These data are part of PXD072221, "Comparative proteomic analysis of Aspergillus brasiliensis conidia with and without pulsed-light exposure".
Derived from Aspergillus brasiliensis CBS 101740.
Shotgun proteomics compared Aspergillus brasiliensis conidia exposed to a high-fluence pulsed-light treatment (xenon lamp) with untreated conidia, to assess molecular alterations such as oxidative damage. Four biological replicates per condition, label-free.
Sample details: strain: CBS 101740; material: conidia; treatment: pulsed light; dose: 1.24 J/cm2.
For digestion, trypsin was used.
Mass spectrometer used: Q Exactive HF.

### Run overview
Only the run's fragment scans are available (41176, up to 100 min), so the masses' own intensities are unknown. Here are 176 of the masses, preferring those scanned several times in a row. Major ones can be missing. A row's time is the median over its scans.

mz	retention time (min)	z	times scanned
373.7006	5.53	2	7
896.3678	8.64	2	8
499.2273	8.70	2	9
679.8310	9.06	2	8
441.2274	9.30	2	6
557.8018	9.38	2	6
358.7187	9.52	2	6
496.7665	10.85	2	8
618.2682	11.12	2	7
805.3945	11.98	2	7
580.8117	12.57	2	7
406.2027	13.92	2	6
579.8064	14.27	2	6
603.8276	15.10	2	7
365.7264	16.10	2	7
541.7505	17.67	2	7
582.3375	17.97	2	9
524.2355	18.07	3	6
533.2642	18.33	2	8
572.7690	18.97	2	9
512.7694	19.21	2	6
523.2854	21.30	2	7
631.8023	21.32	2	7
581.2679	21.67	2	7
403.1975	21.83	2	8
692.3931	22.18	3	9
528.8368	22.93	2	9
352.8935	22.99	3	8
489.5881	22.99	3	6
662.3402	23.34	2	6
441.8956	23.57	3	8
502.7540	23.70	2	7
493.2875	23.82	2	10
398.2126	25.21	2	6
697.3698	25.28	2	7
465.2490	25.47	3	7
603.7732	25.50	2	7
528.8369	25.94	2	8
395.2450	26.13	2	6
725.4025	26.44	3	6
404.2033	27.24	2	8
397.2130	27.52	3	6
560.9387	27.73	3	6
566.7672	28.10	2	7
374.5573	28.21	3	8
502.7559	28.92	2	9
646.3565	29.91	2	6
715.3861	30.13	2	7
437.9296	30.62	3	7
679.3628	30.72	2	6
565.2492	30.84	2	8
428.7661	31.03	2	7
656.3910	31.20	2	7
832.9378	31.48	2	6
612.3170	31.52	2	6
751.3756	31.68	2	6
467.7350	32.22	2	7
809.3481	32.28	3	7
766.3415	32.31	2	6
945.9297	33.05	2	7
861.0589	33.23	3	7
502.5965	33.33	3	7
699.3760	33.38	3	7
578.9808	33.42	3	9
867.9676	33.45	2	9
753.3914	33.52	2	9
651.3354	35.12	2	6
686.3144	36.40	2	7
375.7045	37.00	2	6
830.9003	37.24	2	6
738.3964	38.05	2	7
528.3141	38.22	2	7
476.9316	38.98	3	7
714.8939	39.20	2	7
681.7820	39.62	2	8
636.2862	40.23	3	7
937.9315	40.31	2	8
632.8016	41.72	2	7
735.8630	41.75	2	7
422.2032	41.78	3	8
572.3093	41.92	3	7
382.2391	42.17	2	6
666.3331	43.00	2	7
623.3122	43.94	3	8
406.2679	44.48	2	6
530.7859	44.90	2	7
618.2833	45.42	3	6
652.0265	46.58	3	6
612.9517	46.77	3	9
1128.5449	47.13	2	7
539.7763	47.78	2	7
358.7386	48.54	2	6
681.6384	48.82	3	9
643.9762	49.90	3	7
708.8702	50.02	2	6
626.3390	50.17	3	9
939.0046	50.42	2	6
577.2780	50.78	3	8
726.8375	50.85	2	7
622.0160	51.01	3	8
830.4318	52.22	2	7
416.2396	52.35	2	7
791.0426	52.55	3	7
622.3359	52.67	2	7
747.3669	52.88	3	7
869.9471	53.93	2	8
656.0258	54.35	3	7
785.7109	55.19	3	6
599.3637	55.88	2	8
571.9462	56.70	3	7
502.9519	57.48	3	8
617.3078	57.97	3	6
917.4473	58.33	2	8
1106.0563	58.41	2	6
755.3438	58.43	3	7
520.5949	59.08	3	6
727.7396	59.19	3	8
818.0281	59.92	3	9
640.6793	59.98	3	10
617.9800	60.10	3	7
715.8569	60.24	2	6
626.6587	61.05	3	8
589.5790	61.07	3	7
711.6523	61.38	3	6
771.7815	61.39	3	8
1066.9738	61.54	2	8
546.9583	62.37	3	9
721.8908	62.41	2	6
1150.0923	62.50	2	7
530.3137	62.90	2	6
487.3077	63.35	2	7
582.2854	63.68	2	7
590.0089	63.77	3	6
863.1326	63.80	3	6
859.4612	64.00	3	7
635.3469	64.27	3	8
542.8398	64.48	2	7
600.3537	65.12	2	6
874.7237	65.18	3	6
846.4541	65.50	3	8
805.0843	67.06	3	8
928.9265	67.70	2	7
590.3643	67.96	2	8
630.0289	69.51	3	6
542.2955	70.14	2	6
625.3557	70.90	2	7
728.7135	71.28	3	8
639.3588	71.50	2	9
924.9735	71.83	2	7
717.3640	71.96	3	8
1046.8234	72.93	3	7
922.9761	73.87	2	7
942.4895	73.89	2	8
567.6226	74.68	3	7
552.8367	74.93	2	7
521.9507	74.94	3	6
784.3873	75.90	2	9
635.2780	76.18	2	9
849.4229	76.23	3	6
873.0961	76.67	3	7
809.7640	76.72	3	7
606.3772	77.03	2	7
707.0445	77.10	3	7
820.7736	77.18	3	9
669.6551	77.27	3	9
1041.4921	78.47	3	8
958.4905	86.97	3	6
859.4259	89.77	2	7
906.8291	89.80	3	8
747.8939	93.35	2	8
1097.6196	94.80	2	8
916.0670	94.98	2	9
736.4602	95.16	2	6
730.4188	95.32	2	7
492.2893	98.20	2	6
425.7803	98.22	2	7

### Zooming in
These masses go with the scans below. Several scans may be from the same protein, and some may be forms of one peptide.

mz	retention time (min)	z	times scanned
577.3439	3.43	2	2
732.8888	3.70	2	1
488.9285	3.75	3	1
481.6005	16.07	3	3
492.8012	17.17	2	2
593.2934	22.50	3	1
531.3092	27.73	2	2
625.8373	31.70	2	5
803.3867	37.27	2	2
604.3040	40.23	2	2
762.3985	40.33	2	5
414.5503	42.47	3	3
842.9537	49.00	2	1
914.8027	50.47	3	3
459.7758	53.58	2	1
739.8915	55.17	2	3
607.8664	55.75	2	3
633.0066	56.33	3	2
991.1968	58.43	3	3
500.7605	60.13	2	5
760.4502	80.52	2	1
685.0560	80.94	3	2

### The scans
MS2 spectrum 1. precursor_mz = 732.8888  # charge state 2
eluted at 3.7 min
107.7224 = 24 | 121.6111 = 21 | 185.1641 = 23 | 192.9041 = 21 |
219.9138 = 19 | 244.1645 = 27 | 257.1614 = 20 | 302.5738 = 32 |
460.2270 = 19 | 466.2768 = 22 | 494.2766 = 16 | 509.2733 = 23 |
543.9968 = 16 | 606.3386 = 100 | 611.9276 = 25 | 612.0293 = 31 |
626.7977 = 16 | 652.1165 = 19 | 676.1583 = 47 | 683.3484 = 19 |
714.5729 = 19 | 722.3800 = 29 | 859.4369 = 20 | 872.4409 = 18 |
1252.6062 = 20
Labelled peaks:
| m/z | ion |
|---|---|
| 509.2733 | y(4) |
| 606.3386 | y(5) +P |
| 872.4409 | y(7) +EH |
| 1252.6062 | y(11) |
| 626.7977 | y(11)++ |
| 683.3484 | y(12)++ +I |
| 494.2766 | b(5) |
| 722.3800 | b(7) +VE |
| 859.4369 | b(8) +H |
| 257.1614 | y(2)-H2O |
| 185.1641 | a(2) |
| 466.2768 | a(5) |
| 460.2270 | int PPHQ |
Proposed peptide: VISGHVEHPPHQK
Probability correct: 99%
Source protein: Acetoacetate decarboxylase (ASPBRDRAFT_666359, A0A1L9U340)

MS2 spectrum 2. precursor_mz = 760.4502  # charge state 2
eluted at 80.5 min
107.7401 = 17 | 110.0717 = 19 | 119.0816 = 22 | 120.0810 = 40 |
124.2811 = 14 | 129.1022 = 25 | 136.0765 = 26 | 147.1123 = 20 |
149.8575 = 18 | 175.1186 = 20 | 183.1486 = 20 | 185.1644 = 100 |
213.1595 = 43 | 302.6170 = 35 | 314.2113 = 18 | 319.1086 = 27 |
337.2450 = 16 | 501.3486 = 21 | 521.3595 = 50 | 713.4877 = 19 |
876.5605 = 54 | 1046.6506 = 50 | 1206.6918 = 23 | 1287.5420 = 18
Labelled peaks:
| m/z | ion |
|---|---|
| 147.1123 | y(1) +K |
| 713.4877 | y(6) |
| 876.5605 | y(7) +Y |
| 1046.6506 | y(9) +GL |
| 1206.6918 | y(10) +C(+57.02) |
| 213.1595 | b(2) +LV |
| 314.2113 | b(3) +T |
| 129.1022 | y(1)-H2O |
| 185.1644 | a(2) |
| 319.1086 | int TC(+57.02)G |
| 136.0765 | immonium Y |
Proposed peptide: LVTC(+57.02)GLYINIILK
Probability correct: 99%
Source protein: linoleate 8R-lipoxygenase (ASPBRDRAFT_127895, A0A1L9UH05)

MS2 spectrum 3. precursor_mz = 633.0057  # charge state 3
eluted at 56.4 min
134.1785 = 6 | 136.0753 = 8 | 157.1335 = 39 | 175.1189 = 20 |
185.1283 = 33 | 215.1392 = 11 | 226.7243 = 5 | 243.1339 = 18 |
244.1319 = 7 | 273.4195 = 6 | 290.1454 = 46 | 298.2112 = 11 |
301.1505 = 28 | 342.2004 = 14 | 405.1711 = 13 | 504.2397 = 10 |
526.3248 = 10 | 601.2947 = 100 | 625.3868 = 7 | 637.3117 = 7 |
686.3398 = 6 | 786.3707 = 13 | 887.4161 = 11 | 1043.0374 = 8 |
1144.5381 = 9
Labelled peaks:
| m/z | ion |
|---|---|
| 175.1189 | y(1) +R |
| 290.1454 | y(2) +D |
| 405.1711 | y(3) +D |
| 504.2397 | y(4) +V |
| 601.2947 | y(5) +P |
| 301.1505 | y(5)++ |
| 786.3707 | y(7) +GQ |
| 887.4161 | y(8) +T |
| 686.3398 | y(13)++ |
| 185.1283 | b(2) +AL |
| 298.2112 | b(3) +L |
| 526.3248 | b(5) +EV |
| 625.3868 | b(6) +V |
| 157.1335 | a(2) |
| 215.1392 | int LE-CO |
| 243.1339 | int LE |
| 342.2004 | int LEV |
Proposed peptide: ALLEVVKDAATGQPVDDR
Probability correct: 99%
Source protein: linoleate 8R-lipoxygenase (ASPBRDRAFT_127895, A0A1L9UH05)

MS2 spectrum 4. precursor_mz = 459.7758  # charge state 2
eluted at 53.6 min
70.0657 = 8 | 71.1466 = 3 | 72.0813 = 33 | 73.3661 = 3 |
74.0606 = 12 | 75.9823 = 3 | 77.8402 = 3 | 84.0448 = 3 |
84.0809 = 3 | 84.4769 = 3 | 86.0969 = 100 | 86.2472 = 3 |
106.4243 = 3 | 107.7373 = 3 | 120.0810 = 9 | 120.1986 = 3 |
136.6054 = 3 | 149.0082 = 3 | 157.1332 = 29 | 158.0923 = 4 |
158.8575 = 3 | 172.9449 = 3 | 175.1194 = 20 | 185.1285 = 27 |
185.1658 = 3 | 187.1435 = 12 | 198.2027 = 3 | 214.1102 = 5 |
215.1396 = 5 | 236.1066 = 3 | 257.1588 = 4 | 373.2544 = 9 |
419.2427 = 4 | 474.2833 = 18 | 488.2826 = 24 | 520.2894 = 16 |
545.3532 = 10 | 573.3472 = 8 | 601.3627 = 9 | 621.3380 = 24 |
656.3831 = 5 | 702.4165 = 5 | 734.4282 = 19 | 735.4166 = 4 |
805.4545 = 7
Labelled peaks:
| m/z | ion |
|---|---|
| 175.1194 | y(1) +R |
| 419.2427 | y(3) +ML |
| 520.2894 | y(4) +T |
| 621.3380 | y(5) +T |
| 734.4282 | y(6) +L |
| 805.4545 | y(7) +A |
| 185.1285 | b(2) +LA |
| 158.0923 | y(1)-NH3 |
| 157.1332 | a(2) |
| 187.1435 | int LT-CO |
| 215.1396 | int LT |
| 74.0606 | immonium T |
| 86.0969 | immonium L/I |
Proposed peptide: LALTTMLR
Probability correct: 99%
Source protein: linoleate 8R-lipoxygenase (ASPBRDRAFT_127895, A0A1L9UH05)

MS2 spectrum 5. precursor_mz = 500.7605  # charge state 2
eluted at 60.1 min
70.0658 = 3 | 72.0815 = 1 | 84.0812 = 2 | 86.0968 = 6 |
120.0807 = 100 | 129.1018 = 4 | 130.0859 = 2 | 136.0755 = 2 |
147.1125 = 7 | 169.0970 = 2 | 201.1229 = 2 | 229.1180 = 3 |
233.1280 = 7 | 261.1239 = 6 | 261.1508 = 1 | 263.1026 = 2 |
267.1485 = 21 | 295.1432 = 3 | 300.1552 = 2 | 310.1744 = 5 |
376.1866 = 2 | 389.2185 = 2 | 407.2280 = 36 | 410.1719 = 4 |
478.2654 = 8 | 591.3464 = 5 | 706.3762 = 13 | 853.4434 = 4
Labelled peaks:
| m/z | ion |
|---|---|
| 147.1125 | y(1) +K |
| 310.1744 | y(2) +Y |
| 407.2280 | y(3) +P |
| 478.2654 | y(4) +A |
| 591.3464 | y(5) +L |
| 706.3762 | y(6) +D |
| 853.4434 | y(7) +F |
| 295.1432 | b(2) +FF |
| 410.1719 | b(3) +D |
| 129.1018 | y(1)-H2O |
| 130.0859 | y(1)-NH3 |
| 389.2185 | y(3)-H2O |
| 267.1485 | a(2) |
| 169.0970 | int AP |
| 201.1229 | int DL-CO |
| 229.1180 | int DL |
| 233.1280 | int PY-CO |
| 261.1239 | int PY |
| 263.1026 | int FD |
| 300.1552 | int DLA |
| 376.1866 | int FDL |
| 70.0658 | immonium P |
| 84.0812 | immonium K-NH3 |
| 86.0968 | immonium L/I |
| 120.0807 | immonium F |
| 136.0755 | immonium Y |
Proposed peptide: FFDLAPYK
Probability correct: 99%
Source protein: linoleate 8R-lipoxygenase (ASPBRDRAFT_127895, A0A1L9UH05)

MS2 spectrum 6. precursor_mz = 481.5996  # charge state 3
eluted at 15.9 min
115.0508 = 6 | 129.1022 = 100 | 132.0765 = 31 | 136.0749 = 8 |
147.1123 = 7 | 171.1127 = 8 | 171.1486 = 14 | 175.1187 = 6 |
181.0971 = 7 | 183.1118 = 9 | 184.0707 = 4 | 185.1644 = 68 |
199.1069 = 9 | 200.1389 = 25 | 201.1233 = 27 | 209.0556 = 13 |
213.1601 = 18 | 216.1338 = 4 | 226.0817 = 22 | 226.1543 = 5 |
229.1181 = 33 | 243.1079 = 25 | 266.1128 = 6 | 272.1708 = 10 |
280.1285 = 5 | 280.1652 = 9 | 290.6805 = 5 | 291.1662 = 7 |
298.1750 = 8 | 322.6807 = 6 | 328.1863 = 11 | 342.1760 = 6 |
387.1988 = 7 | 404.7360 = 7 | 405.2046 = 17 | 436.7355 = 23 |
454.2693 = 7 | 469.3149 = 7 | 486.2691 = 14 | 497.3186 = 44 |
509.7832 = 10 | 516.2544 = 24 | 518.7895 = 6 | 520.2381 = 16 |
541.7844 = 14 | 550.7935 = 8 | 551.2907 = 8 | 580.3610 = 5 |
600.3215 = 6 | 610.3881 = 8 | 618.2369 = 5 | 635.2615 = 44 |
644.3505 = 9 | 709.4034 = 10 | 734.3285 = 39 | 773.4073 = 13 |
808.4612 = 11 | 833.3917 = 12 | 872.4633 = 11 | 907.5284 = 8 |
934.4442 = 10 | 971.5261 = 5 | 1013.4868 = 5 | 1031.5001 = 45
Labelled peaks:
| m/z | ion |
|---|---|
| 147.1123 | y(1) +K |
| 291.1662 | y(3) +GS |
| 405.2046 | y(4) +N |
| 520.2381 | y(5) +D |
| 635.2615 | y(6) +D |
| 734.3285 | y(7) +V |
| 833.3917 | y(8) +V |
| 934.4442 | y(9) +T |
| 1031.5001 | y(10) +P |
| 516.2544 | y(10)++ |
| 213.1601 | b(2) +LV |
| 610.3881 | b(6) |
| 129.1022 | y(1)-H2O |
| 216.1338 | y(2)-H2O |
| 387.1988 | y(4)-H2O |
| 618.2369 | y(6)-NH3 |
| 1013.4868 | y(10)-H2O |
| 185.1644 | a(2) |
| 280.1652 | int PTV-H2O |
| 298.1750 | int PTV |
Proposed peptide: LVAKPTVVDDNGSK
Probability correct: 99%
Source protein: linoleate 8R-lipoxygenase (ASPBRDRAFT_127895, A0A1L9UH05)
Another precursor seems to contribute: NQVEVVEM(+15.99)PKPR, 3+, precursor 481.25. Ions: y(1) 175.1187, b(2) 243.1079, y(2) 272.1708, b(3) 342.1760, y(4) 497.3186, y(5) 644.3505, y(7) 872.4633, y(8) 971.5261

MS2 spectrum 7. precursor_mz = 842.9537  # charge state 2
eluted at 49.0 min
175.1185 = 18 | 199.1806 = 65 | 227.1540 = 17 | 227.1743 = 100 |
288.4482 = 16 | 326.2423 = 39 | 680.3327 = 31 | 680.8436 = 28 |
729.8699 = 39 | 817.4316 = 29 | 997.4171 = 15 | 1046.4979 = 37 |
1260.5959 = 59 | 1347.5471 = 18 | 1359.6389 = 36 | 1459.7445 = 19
Labelled peaks:
| m/z | ion |
|---|---|
| 175.1185 | y(1) +R |
| 817.4316 | y(7) |
| 1046.4979 | y(9) +ND |
| 1260.5959 | y(11) +DV |
| 680.3327 | y(12)++ +V |
| 729.8699 | y(13)++ +V |
| 227.1743 | b(2) +II |
| 326.2423 | b(3) +V |
| 199.1806 | a(2) |
Proposed peptide: IIVVDVNDGKEAWAR
Probability correct: 90%
Source protein: S-(hydroxymethyl)glutathione dehydrogenase (ASPBRDRAFT_33715, A0A1L9U8G9)

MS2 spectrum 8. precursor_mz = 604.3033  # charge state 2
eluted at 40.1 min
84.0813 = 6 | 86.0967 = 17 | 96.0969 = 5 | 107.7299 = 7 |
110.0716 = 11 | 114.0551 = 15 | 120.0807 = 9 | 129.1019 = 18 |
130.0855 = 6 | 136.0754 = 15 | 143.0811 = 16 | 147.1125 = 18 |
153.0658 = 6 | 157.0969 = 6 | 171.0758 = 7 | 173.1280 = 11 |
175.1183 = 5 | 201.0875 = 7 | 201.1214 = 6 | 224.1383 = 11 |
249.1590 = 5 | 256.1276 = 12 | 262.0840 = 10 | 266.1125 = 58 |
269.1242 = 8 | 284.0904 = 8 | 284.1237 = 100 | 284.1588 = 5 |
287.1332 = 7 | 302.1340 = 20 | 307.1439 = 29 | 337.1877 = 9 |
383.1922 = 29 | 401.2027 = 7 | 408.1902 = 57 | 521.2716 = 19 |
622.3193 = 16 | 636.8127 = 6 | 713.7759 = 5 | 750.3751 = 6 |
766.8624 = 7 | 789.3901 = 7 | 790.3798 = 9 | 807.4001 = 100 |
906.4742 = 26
Labelled peaks:
| m/z | ion |
|---|---|
| 147.1125 | y(1) +K |
| 307.1439 | y(2) +C(+57.02) |
| 408.1902 | y(3) +T |
| 521.2716 | y(4) +I |
| 622.3193 | y(5) +T |
| 750.3751 | y(6) +Q |
| 807.4001 | y(7) +G |
| 906.4742 | y(8) +V |
| 114.0551 | b(1) +(+42.01)-A |
| 201.0875 | b(2) +S |
| 302.1340 | b(3) +T |
| 401.2027 | b(4) +V |
| 129.1019 | y(1)-H2O |
| 130.0855 | y(1)-NH3 |
| 789.3901 | y(7)-H2O |
| 790.3798 | y(7)-NH3 |
| 284.1237 | b(3)-H2O |
| 383.1922 | b(4)-H2O |
| 157.0969 | int VG |
| 173.1280 | int TV-CO |
| 201.1214 | int TV |
| 262.0840 | int TC(+57.02) |
| 269.1242 | int GQT-H2O |
| 287.1332 | int GQT |
| 84.0813 | immonium K-NH3 |
| 86.0967 | immonium L/I |
Proposed peptide: (+42.01)-ASTVGQTITC(+57.02)K
Probability correct: 99%
Source protein: S-(hydroxymethyl)glutathione dehydrogenase (ASPBRDRAFT_33715, A0A1L9U8G9)

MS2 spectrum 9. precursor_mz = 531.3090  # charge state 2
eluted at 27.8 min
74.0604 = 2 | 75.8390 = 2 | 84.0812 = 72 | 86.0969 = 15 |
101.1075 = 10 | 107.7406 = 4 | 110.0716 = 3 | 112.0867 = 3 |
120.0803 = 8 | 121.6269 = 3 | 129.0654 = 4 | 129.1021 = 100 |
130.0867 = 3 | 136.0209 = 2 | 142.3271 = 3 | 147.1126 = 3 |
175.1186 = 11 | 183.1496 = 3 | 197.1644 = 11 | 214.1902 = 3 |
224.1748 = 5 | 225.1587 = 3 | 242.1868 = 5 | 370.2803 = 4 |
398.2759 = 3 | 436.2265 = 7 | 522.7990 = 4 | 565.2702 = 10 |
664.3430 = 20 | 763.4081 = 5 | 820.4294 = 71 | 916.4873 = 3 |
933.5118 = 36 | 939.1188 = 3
Labelled peaks:
| m/z | ion |
|---|---|
| 175.1186 | y(1) +R |
| 436.2265 | y(3) +FN |
| 565.2702 | y(4) +E |
| 664.3430 | y(5) +V |
| 763.4081 | y(6) +V |
| 820.4294 | y(7) +G |
| 933.5118 | y(8) +L |
| 242.1868 | b(2) +KL |
| 398.2759 | b(4) +GV |
| 916.4873 | y(8)-NH3 |
| 224.1748 | b(2)-H2O |
| 225.1587 | b(2)-NH3 |
| 101.1075 | a(1) |
| 214.1902 | a(2) |
| 370.2803 | a(4) |
| 522.7990 | prec-NH3++ |
| 84.0812 | immonium K-NH3 |
| 86.0969 | immonium L/I |
| 112.0867 | immonium R-NH3 |
| 120.0803 | immonium F |
Proposed peptide: KLGVVEFNR
Probability correct: 99%
Source protein: Acetoacetate decarboxylase (ASPBRDRAFT_666359, A0A1L9U340)

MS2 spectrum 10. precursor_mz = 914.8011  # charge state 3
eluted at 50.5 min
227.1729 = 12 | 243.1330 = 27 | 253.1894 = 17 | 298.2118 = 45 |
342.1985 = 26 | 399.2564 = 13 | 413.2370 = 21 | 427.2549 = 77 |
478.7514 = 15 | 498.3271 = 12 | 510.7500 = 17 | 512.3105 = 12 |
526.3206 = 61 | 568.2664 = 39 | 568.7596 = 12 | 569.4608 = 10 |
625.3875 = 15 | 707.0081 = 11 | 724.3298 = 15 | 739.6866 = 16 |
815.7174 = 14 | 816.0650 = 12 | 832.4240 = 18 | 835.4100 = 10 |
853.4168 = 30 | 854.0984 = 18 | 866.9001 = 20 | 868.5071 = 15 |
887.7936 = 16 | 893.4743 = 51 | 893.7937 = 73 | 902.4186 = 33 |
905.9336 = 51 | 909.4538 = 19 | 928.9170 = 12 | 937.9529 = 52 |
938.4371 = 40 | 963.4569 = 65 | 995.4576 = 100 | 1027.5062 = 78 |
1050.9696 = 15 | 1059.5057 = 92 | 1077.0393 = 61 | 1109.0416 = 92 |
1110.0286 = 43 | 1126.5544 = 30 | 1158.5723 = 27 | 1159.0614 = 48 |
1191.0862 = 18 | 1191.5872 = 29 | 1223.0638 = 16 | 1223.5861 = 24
Relative to scan 3, the neutral mass is about 845.39 Da heavier. Recurring here: that scan's b(3), b(5) and b(6). Moved by the same mass, divided by the ion's charge: scan 3's y(13)++ to 1109.0416 (y(19)++ here).
Labelled peaks:
| m/z | ion |
|---|---|
| 510.7500 | y(7)++ |
| 568.2664 | y(8)++ +D |
| 866.9001 | y(14)++ |
| 902.4186 | y(15)++ +A |
| 937.9529 | y(16)++ +A |
| 995.4576 | y(17)++ +D |
| 1059.5057 | y(18)++ +K |
| 1109.0416 | y(19)++ +V |
| 1158.5723 | y(20)++ +V |
| 298.2118 | b(3) +ALL |
| 427.2549 | b(4) +E |
| 526.3206 | b(5) +V |
| 625.3875 | b(6) +V |
| 868.5071 | b(8) +KD |
| 478.7514 | y(7)-CH4SO++ |
| 963.4569 | y(17)-CH4SO++ |
| 1027.5062 | y(18)-CH4SO++ |
| 1077.0393 | y(19)-CH4SO++ |
| 399.2564 | a(4) |
| 498.3271 | a(5) |
| 227.1729 | int LL |
| 243.1330 | int LE |
| 342.1985 | int LEV |
Proposed peptide: ALLEVVKDAATGQPVDDRHYIM(+15.99)ER
Probability correct: 90%
Source protein: linoleate 8R-lipoxygenase (ASPBRDRAFT_127895, A0A1L9UH05)

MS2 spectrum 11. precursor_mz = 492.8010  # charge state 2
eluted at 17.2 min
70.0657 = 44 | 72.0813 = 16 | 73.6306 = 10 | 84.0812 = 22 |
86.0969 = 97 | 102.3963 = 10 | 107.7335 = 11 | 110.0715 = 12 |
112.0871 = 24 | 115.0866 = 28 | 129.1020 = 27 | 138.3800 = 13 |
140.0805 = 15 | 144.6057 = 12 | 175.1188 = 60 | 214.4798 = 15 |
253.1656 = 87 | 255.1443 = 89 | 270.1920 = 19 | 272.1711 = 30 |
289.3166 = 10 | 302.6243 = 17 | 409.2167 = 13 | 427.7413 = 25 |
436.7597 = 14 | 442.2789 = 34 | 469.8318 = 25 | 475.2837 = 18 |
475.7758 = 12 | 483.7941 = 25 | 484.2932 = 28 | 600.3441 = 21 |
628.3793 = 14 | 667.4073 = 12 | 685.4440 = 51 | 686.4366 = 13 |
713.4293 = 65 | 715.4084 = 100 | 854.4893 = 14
Labelled peaks:
| m/z | ion |
|---|---|
| 175.1188 | y(1) +R |
| 272.1711 | y(2) +P |
| 442.2789 | y(4) +GL |
| 628.3793 | y(6) +SV |
| 715.4084 | y(7) +S |
| 270.1920 | b(2) +LR |
| 600.3441 | b(6) |
| 713.4293 | b(7) +L |
| 255.1443 | y(2)-NH3 |
| 854.4893 | y(8)-NH3 |
| 427.7413 | y(8)-NH3++ |
| 253.1656 | b(2)-NH3 |
| 483.7941 | prec-H2O++ |
| 70.0657 | immonium P |
| 72.0813 | immonium V |
| 86.0969 | immonium L/I |
| 112.0871 | immonium R-NH3 |
| 484.2932 | prec-H2O++ M+1 |
Proposed peptide: LRSSVGLPR
Probability correct: 99%
Source protein: linoleate 8R-lipoxygenase (ASPBRDRAFT_127895, A0A1L9UH05)

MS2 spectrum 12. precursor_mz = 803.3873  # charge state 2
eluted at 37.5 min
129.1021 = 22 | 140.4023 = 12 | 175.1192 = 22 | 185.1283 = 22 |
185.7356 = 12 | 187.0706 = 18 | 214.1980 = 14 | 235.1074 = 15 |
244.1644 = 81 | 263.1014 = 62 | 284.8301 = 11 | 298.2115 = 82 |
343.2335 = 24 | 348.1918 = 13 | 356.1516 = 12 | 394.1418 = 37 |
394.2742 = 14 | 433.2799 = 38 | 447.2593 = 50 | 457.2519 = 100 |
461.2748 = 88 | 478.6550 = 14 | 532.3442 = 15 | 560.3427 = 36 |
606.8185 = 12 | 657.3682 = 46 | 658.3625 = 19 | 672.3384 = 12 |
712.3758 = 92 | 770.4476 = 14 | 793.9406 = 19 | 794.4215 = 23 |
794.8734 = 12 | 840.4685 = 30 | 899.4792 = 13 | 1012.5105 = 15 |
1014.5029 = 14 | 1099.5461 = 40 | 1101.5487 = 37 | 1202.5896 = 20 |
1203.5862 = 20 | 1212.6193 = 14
Labelled peaks:
| m/z | ion |
|---|---|
| 175.1192 | y(1) +R |
| 712.3758 | y(7) |
| 840.4685 | y(8) +K |
| 1012.5105 | y(10) +GD |
| 1099.5461 | y(11) +S |
| 1212.6193 | y(12) +L |
| 606.8185 | y(12)++ |
| 672.3384 | y(13)++ +M |
| 263.1014 | b(2) +DF |
| 394.1418 | b(3) +M |
| 235.1074 | a(2) |
| 794.8734 | prec-NH3++ |
Proposed peptide: DFMLSGDKPPNAASR
Probability correct: 99%
Source protein: linoleate 8R-lipoxygenase (ASPBRDRAFT_127895, A0A1L9UH05)
Another precursor seems to contribute: GENTTSDEISIPNAR, 2+, precursor 802.38. Ions: b(2) 187.0706, y(4) 457.2519, y(6) 657.3682, y(7) 770.4476, y(10) 1101.5487, y(11) 1202.5896

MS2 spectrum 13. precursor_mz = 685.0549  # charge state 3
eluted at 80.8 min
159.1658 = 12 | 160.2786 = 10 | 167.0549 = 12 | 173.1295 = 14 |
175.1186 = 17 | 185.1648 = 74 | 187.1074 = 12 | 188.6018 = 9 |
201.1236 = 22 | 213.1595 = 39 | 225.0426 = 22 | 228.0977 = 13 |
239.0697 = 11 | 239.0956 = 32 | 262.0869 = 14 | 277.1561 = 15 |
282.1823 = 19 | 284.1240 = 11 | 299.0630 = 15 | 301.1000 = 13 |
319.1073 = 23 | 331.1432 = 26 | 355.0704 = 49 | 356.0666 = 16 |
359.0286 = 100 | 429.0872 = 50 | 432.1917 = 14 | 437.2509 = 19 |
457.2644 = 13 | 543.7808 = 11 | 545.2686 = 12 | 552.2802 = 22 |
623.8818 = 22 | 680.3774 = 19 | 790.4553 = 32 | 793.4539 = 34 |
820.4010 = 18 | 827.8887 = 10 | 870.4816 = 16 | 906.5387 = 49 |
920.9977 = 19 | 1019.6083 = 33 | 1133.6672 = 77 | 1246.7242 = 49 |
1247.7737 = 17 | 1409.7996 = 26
Against scan 2, this peptide measures about 533.26 Da heavier. Recurring here: scan 2's b(2). Moved by the same mass: that scan's y(1) to 680.3774 (y(5) here), y(7) to 1409.7996 (y(11) here).
Labelled peaks:
| m/z | ion |
|---|---|
| 175.1186 | y(1) +R |
| 437.2509 | y(3) +YV |
| 552.2802 | y(4) +D |
| 680.3774 | y(5) +K |
| 793.4539 | y(6) +L |
| 906.5387 | y(7) +I |
| 1019.6083 | y(8) +I |
| 1133.6672 | y(9) +N |
| 623.8818 | y(10)++ +I |
| 1409.7996 | y(11) +Y |
| 790.4553 | y(13)++ +GL |
| 870.4816 | y(14)++ +C(+57.02) |
| 920.9977 | y(15)++ +T |
| 213.1595 | b(2) +LV |
| 185.1648 | a(2) |
| 173.1295 | int VT-CO |
| 201.1236 | int VT |
| 262.0869 | int TC(+57.02) |
| 277.1561 | int LY |
| 319.1073 | int TC(+57.02)G |
| 331.1432 | int C(+57.02)GL |
| 432.1917 | int TC(+57.02)GL |
Proposed peptide: LVTC(+57.02)GLYINIILKDYVR
Probability correct: 99%
Source protein: linoleate 8R-lipoxygenase (ASPBRDRAFT_127895, A0A1L9UH05)

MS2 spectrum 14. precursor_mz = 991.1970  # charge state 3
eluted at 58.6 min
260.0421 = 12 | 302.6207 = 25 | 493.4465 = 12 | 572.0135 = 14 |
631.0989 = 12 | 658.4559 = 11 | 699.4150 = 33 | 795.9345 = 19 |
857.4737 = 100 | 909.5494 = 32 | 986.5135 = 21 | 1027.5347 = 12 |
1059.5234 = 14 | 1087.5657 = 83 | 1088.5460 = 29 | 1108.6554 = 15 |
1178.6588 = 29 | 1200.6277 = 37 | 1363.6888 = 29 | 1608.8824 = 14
Labelled peaks: no assignments
Proposed peptide: not identified

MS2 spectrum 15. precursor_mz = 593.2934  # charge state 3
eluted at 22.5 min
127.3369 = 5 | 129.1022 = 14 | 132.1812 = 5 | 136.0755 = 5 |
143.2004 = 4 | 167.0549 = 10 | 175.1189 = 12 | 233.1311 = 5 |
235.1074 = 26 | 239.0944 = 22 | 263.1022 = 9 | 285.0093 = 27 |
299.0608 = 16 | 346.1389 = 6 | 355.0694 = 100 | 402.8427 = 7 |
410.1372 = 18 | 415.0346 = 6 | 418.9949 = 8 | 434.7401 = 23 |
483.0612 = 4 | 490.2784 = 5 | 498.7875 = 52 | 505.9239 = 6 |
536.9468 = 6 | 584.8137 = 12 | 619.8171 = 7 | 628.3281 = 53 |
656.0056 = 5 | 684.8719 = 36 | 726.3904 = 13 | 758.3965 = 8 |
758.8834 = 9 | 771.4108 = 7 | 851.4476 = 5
Labelled peaks:
| m/z | ion |
|---|---|
| 175.1189 | y(1) +R |
| 434.7401 | y(8)++ |
| 498.7875 | y(9)++ +K |
| 584.8137 | y(11)++ +GD |
| 628.3281 | y(12)++ +S |
| 684.8719 | y(13)++ +L |
| 505.9239 | y(14)+++ +M(+15.99) |
| 263.1022 | b(2) +DF |
| 410.1372 | b(3) +M(+15.99) |
| 851.4476 | y(8)-NH3 |
| 490.2784 | y(9)-NH3++ |
| 619.8171 | y(12)-NH3++ |
| 346.1389 | b(3)-CH4SO |
| 235.1074 | a(2) |
Proposed peptide: DFM(+15.99)LSGDKPPNAASRR
Probability correct: 99%
Source protein: linoleate 8R-lipoxygenase (ASPBRDRAFT_127895, A0A1L9UH05)

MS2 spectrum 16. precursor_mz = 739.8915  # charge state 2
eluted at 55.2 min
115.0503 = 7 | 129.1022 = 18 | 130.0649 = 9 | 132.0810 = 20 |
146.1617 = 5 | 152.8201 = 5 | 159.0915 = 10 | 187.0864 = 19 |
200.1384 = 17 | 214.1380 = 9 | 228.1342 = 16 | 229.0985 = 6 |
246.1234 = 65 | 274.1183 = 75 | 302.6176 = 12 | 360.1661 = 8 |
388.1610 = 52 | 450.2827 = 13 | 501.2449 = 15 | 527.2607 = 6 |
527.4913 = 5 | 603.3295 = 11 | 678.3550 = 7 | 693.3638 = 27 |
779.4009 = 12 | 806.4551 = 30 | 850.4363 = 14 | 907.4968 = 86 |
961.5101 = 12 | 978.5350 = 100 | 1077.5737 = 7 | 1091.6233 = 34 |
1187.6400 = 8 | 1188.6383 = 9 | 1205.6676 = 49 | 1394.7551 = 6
Labelled peaks:
| m/z | ion |
|---|---|
| 450.2827 | y(3) +FRK |
| 693.3638 | y(5) +NE |
| 806.4551 | y(6) +L |
| 907.4968 | y(7) +T |
| 978.5350 | y(8) +A |
| 1091.6233 | y(9) +L |
| 1205.6676 | y(10) +N |
| 603.3295 | y(10)++ |
| 274.1183 | b(2) +SW |
| 388.1610 | b(3) +N |
| 501.2449 | b(4) +L |
| 129.1022 | y(1)-H2O |
| 961.5101 | y(8)-NH3 |
| 1187.6400 | y(10)-H2O |
| 1188.6383 | y(10)-NH3 |
| 246.1234 | a(2) |
| 360.1661 | a(3) |
| 200.1384 | int NL-CO |
| 228.1342 | int NL |
| 159.0915 | immonium W |
Proposed peptide: SWNLATLNEFRK
Probability correct: 99%
Source protein: linoleate 8R-lipoxygenase (ASPBRDRAFT_127895, A0A1L9UH05)

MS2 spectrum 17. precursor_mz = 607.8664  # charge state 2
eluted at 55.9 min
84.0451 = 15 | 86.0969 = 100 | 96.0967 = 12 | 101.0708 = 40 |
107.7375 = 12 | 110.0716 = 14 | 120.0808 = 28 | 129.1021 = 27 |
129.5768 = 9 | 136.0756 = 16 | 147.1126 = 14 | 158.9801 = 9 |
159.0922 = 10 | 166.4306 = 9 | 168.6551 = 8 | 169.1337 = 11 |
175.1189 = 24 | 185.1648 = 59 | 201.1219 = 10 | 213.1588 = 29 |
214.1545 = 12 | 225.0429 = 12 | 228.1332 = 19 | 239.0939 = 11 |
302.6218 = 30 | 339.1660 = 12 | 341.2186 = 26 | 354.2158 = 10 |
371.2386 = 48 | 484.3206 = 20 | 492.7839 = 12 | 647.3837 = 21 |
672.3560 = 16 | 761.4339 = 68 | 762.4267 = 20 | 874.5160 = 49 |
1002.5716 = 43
Labelled peaks:
| m/z | ion |
|---|---|
| 175.1189 | y(1) +R |
| 371.2386 | y(3) +PV |
| 484.3206 | y(4) +I |
| 647.3837 | y(5) +Y |
| 761.4339 | y(6) +N |
| 874.5160 | y(7) +L |
| 1002.5716 | y(8) +Q |
| 213.1588 | b(2) +IV |
| 341.2186 | b(3) +Q |
| 354.2158 | y(3)-NH3 |
| 185.1648 | a(2) |
| 228.1332 | int VQ |
| 84.0451 | immonium Q-NH3 |
| 86.0969 | immonium L/I |
| 101.0708 | immonium Q |
| 136.0756 | immonium Y |
Proposed peptide: IVQLNYIPVR
Probability correct: 99%
Source protein: Acetoacetate decarboxylase (ASPBRDRAFT_666359, A0A1L9U340)

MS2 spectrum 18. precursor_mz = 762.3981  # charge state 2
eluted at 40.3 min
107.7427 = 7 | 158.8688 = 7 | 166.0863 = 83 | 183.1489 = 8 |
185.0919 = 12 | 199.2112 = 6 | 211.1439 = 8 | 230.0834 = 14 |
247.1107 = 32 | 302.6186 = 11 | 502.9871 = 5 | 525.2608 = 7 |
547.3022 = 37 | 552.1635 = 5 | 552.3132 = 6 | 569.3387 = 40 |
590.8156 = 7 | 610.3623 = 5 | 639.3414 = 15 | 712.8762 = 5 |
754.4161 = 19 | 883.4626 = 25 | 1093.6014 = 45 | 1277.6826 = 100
Labelled peaks:
| m/z | ion |
|---|---|
| 569.3387 | y(5) |
| 754.4161 | y(7) +GQ |
| 883.4626 | y(8) +E |
| 1093.6014 | y(10) +PI |
| 547.3022 | y(10)++ |
| 590.8156 | y(11)++ +S |
| 1277.6826 | y(12) +P |
| 639.3414 | y(12)++ |
| 247.1107 | b(2) +VM(+15.99) |
| 552.3132 | y(5)-NH3 |
| 183.1489 | int PI-CO |
| 185.0919 | int PS |
| 211.1439 | int PI |
Proposed peptide: VM(+15.99)PSPIEGQPPSLR
Probability correct: 99%
Source protein: Acetoacetate decarboxylase (ASPBRDRAFT_666359, A0A1L9U340)

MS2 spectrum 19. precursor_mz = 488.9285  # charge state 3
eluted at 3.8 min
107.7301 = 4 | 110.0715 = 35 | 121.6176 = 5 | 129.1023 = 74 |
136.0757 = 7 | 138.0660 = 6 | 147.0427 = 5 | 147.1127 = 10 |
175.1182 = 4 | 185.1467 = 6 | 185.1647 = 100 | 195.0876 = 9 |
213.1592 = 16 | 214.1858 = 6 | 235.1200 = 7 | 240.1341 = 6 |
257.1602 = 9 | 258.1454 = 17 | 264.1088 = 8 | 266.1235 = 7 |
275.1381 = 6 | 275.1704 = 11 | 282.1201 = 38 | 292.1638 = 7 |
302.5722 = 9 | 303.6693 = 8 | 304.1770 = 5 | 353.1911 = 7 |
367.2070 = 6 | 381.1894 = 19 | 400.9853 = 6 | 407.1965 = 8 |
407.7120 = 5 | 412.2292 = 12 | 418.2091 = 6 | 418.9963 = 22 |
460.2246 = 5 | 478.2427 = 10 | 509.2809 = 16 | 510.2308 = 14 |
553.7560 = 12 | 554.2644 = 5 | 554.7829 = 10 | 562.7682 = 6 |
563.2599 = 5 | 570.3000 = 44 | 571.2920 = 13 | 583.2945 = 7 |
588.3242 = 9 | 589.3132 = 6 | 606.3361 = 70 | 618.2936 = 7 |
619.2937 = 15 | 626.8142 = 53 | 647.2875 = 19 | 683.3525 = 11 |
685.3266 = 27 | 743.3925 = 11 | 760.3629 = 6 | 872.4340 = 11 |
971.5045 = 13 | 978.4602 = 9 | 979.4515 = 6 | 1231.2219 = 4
Same neutral mass as scan 1, in a different charge state and at about the same time. Recurring here: that scan's y(4), y(5), y(7) and y(12)++.
Labelled peaks:
| m/z | ion |
|---|---|
| 147.1127 | y(1) +K |
| 275.1704 | y(2) +Q |
| 412.2292 | y(3) +H |
| 509.2809 | y(4) +P |
| 606.3361 | y(5) +P |
| 303.6693 | y(5)++ |
| 743.3925 | y(6) +H |
| 872.4340 | y(7) +E |
| 971.5045 | y(8) +V |
| 554.7829 | y(9)++ +H |
| 583.2945 | y(10)++ +G |
| 626.8142 | y(11)++ +S |
| 418.2091 | y(11)+++ |
| 683.3525 | y(12)++ +I |
| 213.1592 | b(2) +VI |
| 129.1023 | y(1)-H2O |
| 257.1602 | y(2)-H2O |
| 258.1454 | y(2)-NH3 |
| 589.3132 | y(5)-NH3 |
| 618.2936 | y(11)-NH3++ |
| 185.1647 | a(2) |
| 195.0876 | int GH |
| 235.1200 | int HP |
| 264.1088 | int SGH-H2O |
| 266.1235 | int HQ |
| 282.1201 | int SGH |
| 381.1894 | int SGHV |
| 110.0715 | immonium H |
Proposed peptide: VISGHVEHPPHQK
Probability correct: 99%
Source protein: Acetoacetate decarboxylase (ASPBRDRAFT_666359, A0A1L9U340)

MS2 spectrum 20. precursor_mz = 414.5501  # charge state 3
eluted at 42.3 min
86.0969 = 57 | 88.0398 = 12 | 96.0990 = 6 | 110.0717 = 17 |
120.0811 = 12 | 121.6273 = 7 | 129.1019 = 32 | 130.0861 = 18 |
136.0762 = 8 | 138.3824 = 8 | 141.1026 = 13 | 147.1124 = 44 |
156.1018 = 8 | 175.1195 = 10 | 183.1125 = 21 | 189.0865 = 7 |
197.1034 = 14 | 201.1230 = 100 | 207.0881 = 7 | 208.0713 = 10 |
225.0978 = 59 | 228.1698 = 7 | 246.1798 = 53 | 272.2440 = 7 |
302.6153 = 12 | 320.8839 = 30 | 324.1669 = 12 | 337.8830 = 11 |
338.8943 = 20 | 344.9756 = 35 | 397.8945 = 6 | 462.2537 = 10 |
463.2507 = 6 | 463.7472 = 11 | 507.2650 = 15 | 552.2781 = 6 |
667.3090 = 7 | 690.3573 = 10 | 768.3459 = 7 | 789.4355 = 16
Labelled peaks:
| m/z | ion |
|---|---|
| 147.1124 | y(1) +K |
| 246.1798 | y(2) +V |
| 462.2537 | y(4) +TD |
| 690.3573 | y(6) +DL |
| 789.4355 | y(7) +V |
| 463.7472 | y(8)++ +H |
| 507.2650 | y(9)++ +S |
| 552.2781 | b(5) |
| 667.3090 | b(6) +D |
| 129.1019 | y(1)-H2O |
| 130.0861 | y(1)-NH3 |
| 228.1698 | y(2)-H2O |
| 88.0398 | a(1) |
| 201.1230 | a(2) |
| 197.1034 | int SH-CO |
| 207.0881 | int SH-H2O |
| 225.0978 | int SH |
| 324.1669 | int SHV |
| 86.0969 | immonium L/I |
| 110.0717 | immonium H |
Proposed peptide: DLSHVDLTDVK
Probability correct: 99%
Source protein: linoleate 8R-lipoxygenase (ASPBRDRAFT_127895, A0A1L9UH05)

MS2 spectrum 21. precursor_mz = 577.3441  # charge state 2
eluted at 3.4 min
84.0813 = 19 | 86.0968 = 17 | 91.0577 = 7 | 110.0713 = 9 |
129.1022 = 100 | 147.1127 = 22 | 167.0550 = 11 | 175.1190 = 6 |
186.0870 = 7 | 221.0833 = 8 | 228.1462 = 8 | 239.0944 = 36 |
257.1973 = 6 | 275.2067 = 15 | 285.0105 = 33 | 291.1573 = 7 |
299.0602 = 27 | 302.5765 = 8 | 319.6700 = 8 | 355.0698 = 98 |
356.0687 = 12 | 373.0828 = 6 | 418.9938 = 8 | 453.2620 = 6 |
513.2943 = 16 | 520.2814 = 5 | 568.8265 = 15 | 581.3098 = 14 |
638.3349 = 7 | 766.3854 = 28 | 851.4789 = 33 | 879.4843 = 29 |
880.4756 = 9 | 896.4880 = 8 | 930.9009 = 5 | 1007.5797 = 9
Labelled peaks:
| m/z | ion |
|---|---|
| 147.1127 | y(1) +K |
| 275.2067 | y(2) +K |
| 228.1462 | b(2) +RA |
| 453.2620 | b(5) +PGA |
| 581.3098 | b(6) +Q |
| 291.1573 | b(6)++ |
| 638.3349 | b(7) +G |
| 319.6700 | b(7)++ |
| 766.3854 | b(8) +Q |
| 879.4843 | b(9) +L |
| 1007.5797 | b(10) +K |
| 129.1022 | y(1)-H2O |
| 257.1973 | y(2)-H2O |
| 851.4789 | a(9) |
| 568.8265 | prec-NH3++ |
| 84.0813 | immonium K-NH3 |
| 86.0968 | immonium L/I |
Proposed peptide: RAPGAQGQLKK
Probability correct: 99%
Source protein: linoleate 8R-lipoxygenase (ASPBRDRAFT_127895, A0A1L9UH05)

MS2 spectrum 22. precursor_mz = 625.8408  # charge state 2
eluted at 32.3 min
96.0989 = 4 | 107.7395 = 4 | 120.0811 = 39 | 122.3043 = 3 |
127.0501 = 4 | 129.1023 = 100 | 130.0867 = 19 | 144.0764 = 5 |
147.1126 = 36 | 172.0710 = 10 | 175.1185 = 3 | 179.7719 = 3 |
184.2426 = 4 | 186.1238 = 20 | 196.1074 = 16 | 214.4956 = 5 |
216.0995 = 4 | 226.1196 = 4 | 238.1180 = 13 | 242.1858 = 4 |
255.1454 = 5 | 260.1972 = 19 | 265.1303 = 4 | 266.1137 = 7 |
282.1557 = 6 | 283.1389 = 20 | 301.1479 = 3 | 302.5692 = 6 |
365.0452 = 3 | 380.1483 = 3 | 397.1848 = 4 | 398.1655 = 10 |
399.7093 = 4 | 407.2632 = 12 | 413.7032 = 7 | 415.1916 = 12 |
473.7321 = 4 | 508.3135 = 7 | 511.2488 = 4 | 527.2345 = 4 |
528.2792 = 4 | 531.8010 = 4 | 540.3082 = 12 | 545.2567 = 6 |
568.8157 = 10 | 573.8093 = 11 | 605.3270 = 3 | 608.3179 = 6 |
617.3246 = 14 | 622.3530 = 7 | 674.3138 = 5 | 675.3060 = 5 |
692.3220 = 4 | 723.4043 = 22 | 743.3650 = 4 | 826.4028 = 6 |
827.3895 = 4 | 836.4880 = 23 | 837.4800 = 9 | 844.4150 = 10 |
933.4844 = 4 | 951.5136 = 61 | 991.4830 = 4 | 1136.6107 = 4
Labelled peaks:
| m/z | ion |
|---|---|
| 147.1126 | y(1) +K |
| 260.1972 | y(2) +L |
| 407.2632 | y(3) +F |
| 508.3135 | y(4) +T |
| 622.3530 | y(5) +N |
| 723.4043 | y(6) +T |
| 836.4880 | y(7) +L |
| 951.5136 | y(8) +D |
| 540.3082 | y(9)++ +K |
| 1136.6107 | y(10) +G |
| 568.8157 | y(10)++ |
| 172.0710 | b(2) +NG |
| 415.1916 | b(4) +KD |
| 528.2792 | b(5) +L |
| 743.3650 | b(7) +TN |
| 844.4150 | b(8) +T |
| 991.4830 | b(9) +F |
| 129.1023 | y(1)-H2O |
| 130.0867 | y(1)-NH3 |
| 242.1858 | y(2)-H2O |
| 605.3270 | y(5)-NH3 |
| 531.8010 | y(9)-NH3++ |
| 282.1557 | b(3)-H2O |
| 283.1389 | b(3)-NH3 |
| 397.1848 | b(4)-H2O |
| 398.1655 | b(4)-NH3 |
| 511.2488 | b(5)-NH3 |
| 826.4028 | b(8)-H2O |
| 827.3895 | b(8)-NH3 |
| 413.7032 | b(8)-H2O++ |
| 144.0764 | a(2) |
| 617.3246 | prec-NH3++ |
| 186.1238 | int GK |
| 216.0995 | int TN |
| 301.1479 | int GKD |
| 120.0811 | immonium F |
Proposed peptide: NGKDLTNTFLK
Probability correct: 99%
Source protein: linoleate 8R-lipoxygenase (ASPBRDRAFT_127895, A0A1L9UH05)

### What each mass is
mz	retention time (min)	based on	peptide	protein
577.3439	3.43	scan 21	RAPGAQGQLKK	linoleate 8R-lipoxygenase (A0A1L9UH05)
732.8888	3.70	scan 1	VISGHVEHPPHQK	Acetoacetate decarboxylase (A0A1L9U340)
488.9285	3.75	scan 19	VISGHVEHPPHQK	Acetoacetate decarboxylase (A0A1L9U340)
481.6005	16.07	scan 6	LVAKPTVVDDNGSK	linoleate 8R-lipoxygenase (A0A1L9UH05)
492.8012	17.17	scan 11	LRSSVGLPR	linoleate 8R-lipoxygenase (A0A1L9UH05)
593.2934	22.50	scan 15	DFM(+15.99)LSGDKPPNAASRR	linoleate 8R-lipoxygenase (A0A1L9UH05)
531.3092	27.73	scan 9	KLGVVEFNR	Acetoacetate decarboxylase (A0A1L9U340)
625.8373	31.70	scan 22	NGKDLTNTFLK	linoleate 8R-lipoxygenase (A0A1L9UH05)
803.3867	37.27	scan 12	DFMLSGDKPPNAASR	linoleate 8R-lipoxygenase (A0A1L9UH05)
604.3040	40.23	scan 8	(+42.01)-ASTVGQTITC(+57.02)K	S-(hydroxymethyl)glutathione dehydrogenase (A0A1L9U8G9)
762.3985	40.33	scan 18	VM(+15.99)PSPIEGQPPSLR	Acetoacetate decarboxylase (A0A1L9U340)
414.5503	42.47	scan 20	DLSHVDLTDVK	linoleate 8R-lipoxygenase (A0A1L9UH05)
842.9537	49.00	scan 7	IIVVDVNDGKEAWAR	S-(hydroxymethyl)glutathione dehydrogenase (A0A1L9U8G9)
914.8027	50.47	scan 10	ALLEVVKDAATGQPVDDRHYIM(+15.99)ER	linoleate 8R-lipoxygenase (A0A1L9UH05)
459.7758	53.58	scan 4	LALTTMLR	linoleate 8R-lipoxygenase (A0A1L9UH05)
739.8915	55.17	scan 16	SWNLATLNEFRK	linoleate 8R-lipoxygenase (A0A1L9UH05)
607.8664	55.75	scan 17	IVQLNYIPVR	Acetoacetate decarboxylase (A0A1L9U340)
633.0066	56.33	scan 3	ALLEVVKDAATGQPVDDR	linoleate 8R-lipoxygenase (A0A1L9UH05)
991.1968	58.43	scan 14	no label	-
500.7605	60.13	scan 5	FFDLAPYK	linoleate 8R-lipoxygenase (A0A1L9UH05)
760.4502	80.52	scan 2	LVTC(+57.02)GLYINIILK	linoleate 8R-lipoxygenase (A0A1L9UH05)
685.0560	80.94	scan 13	LVTC(+57.02)GLYINIILKDYVR	linoleate 8R-lipoxygenase (A0A1L9UH05)

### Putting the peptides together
- Scans 1, 9, 17, 18 and 19: 4 peptides of Acetoacetate decarboxylase (ASPBRDRAFT_666359, A0A1L9U340). These scans cover residues 117-125, 135-157 and 177-190 of its 253 residues.
- Scans 2, 3, 4, 5, 6, 10, 11, 12, 13, 15, 16, 20, 21 and 22: 14 peptides of linoleate 8R-lipoxygenase (ASPBRDRAFT_127895, A0A1L9UH05). These scans cover residues 52-86, 100-110, 313-329, 483-502, 695-710, 937-959, 1015-1022 and 1032-1042 of its 1081 residues.
- Scans 7 and 8: 2 peptides of S-(hydroxymethyl)glutathione dehydrogenase (ASPBRDRAFT_33715, A0A1L9U8G9). These scans cover residues 2-12 and 222-236 of its 379 residues.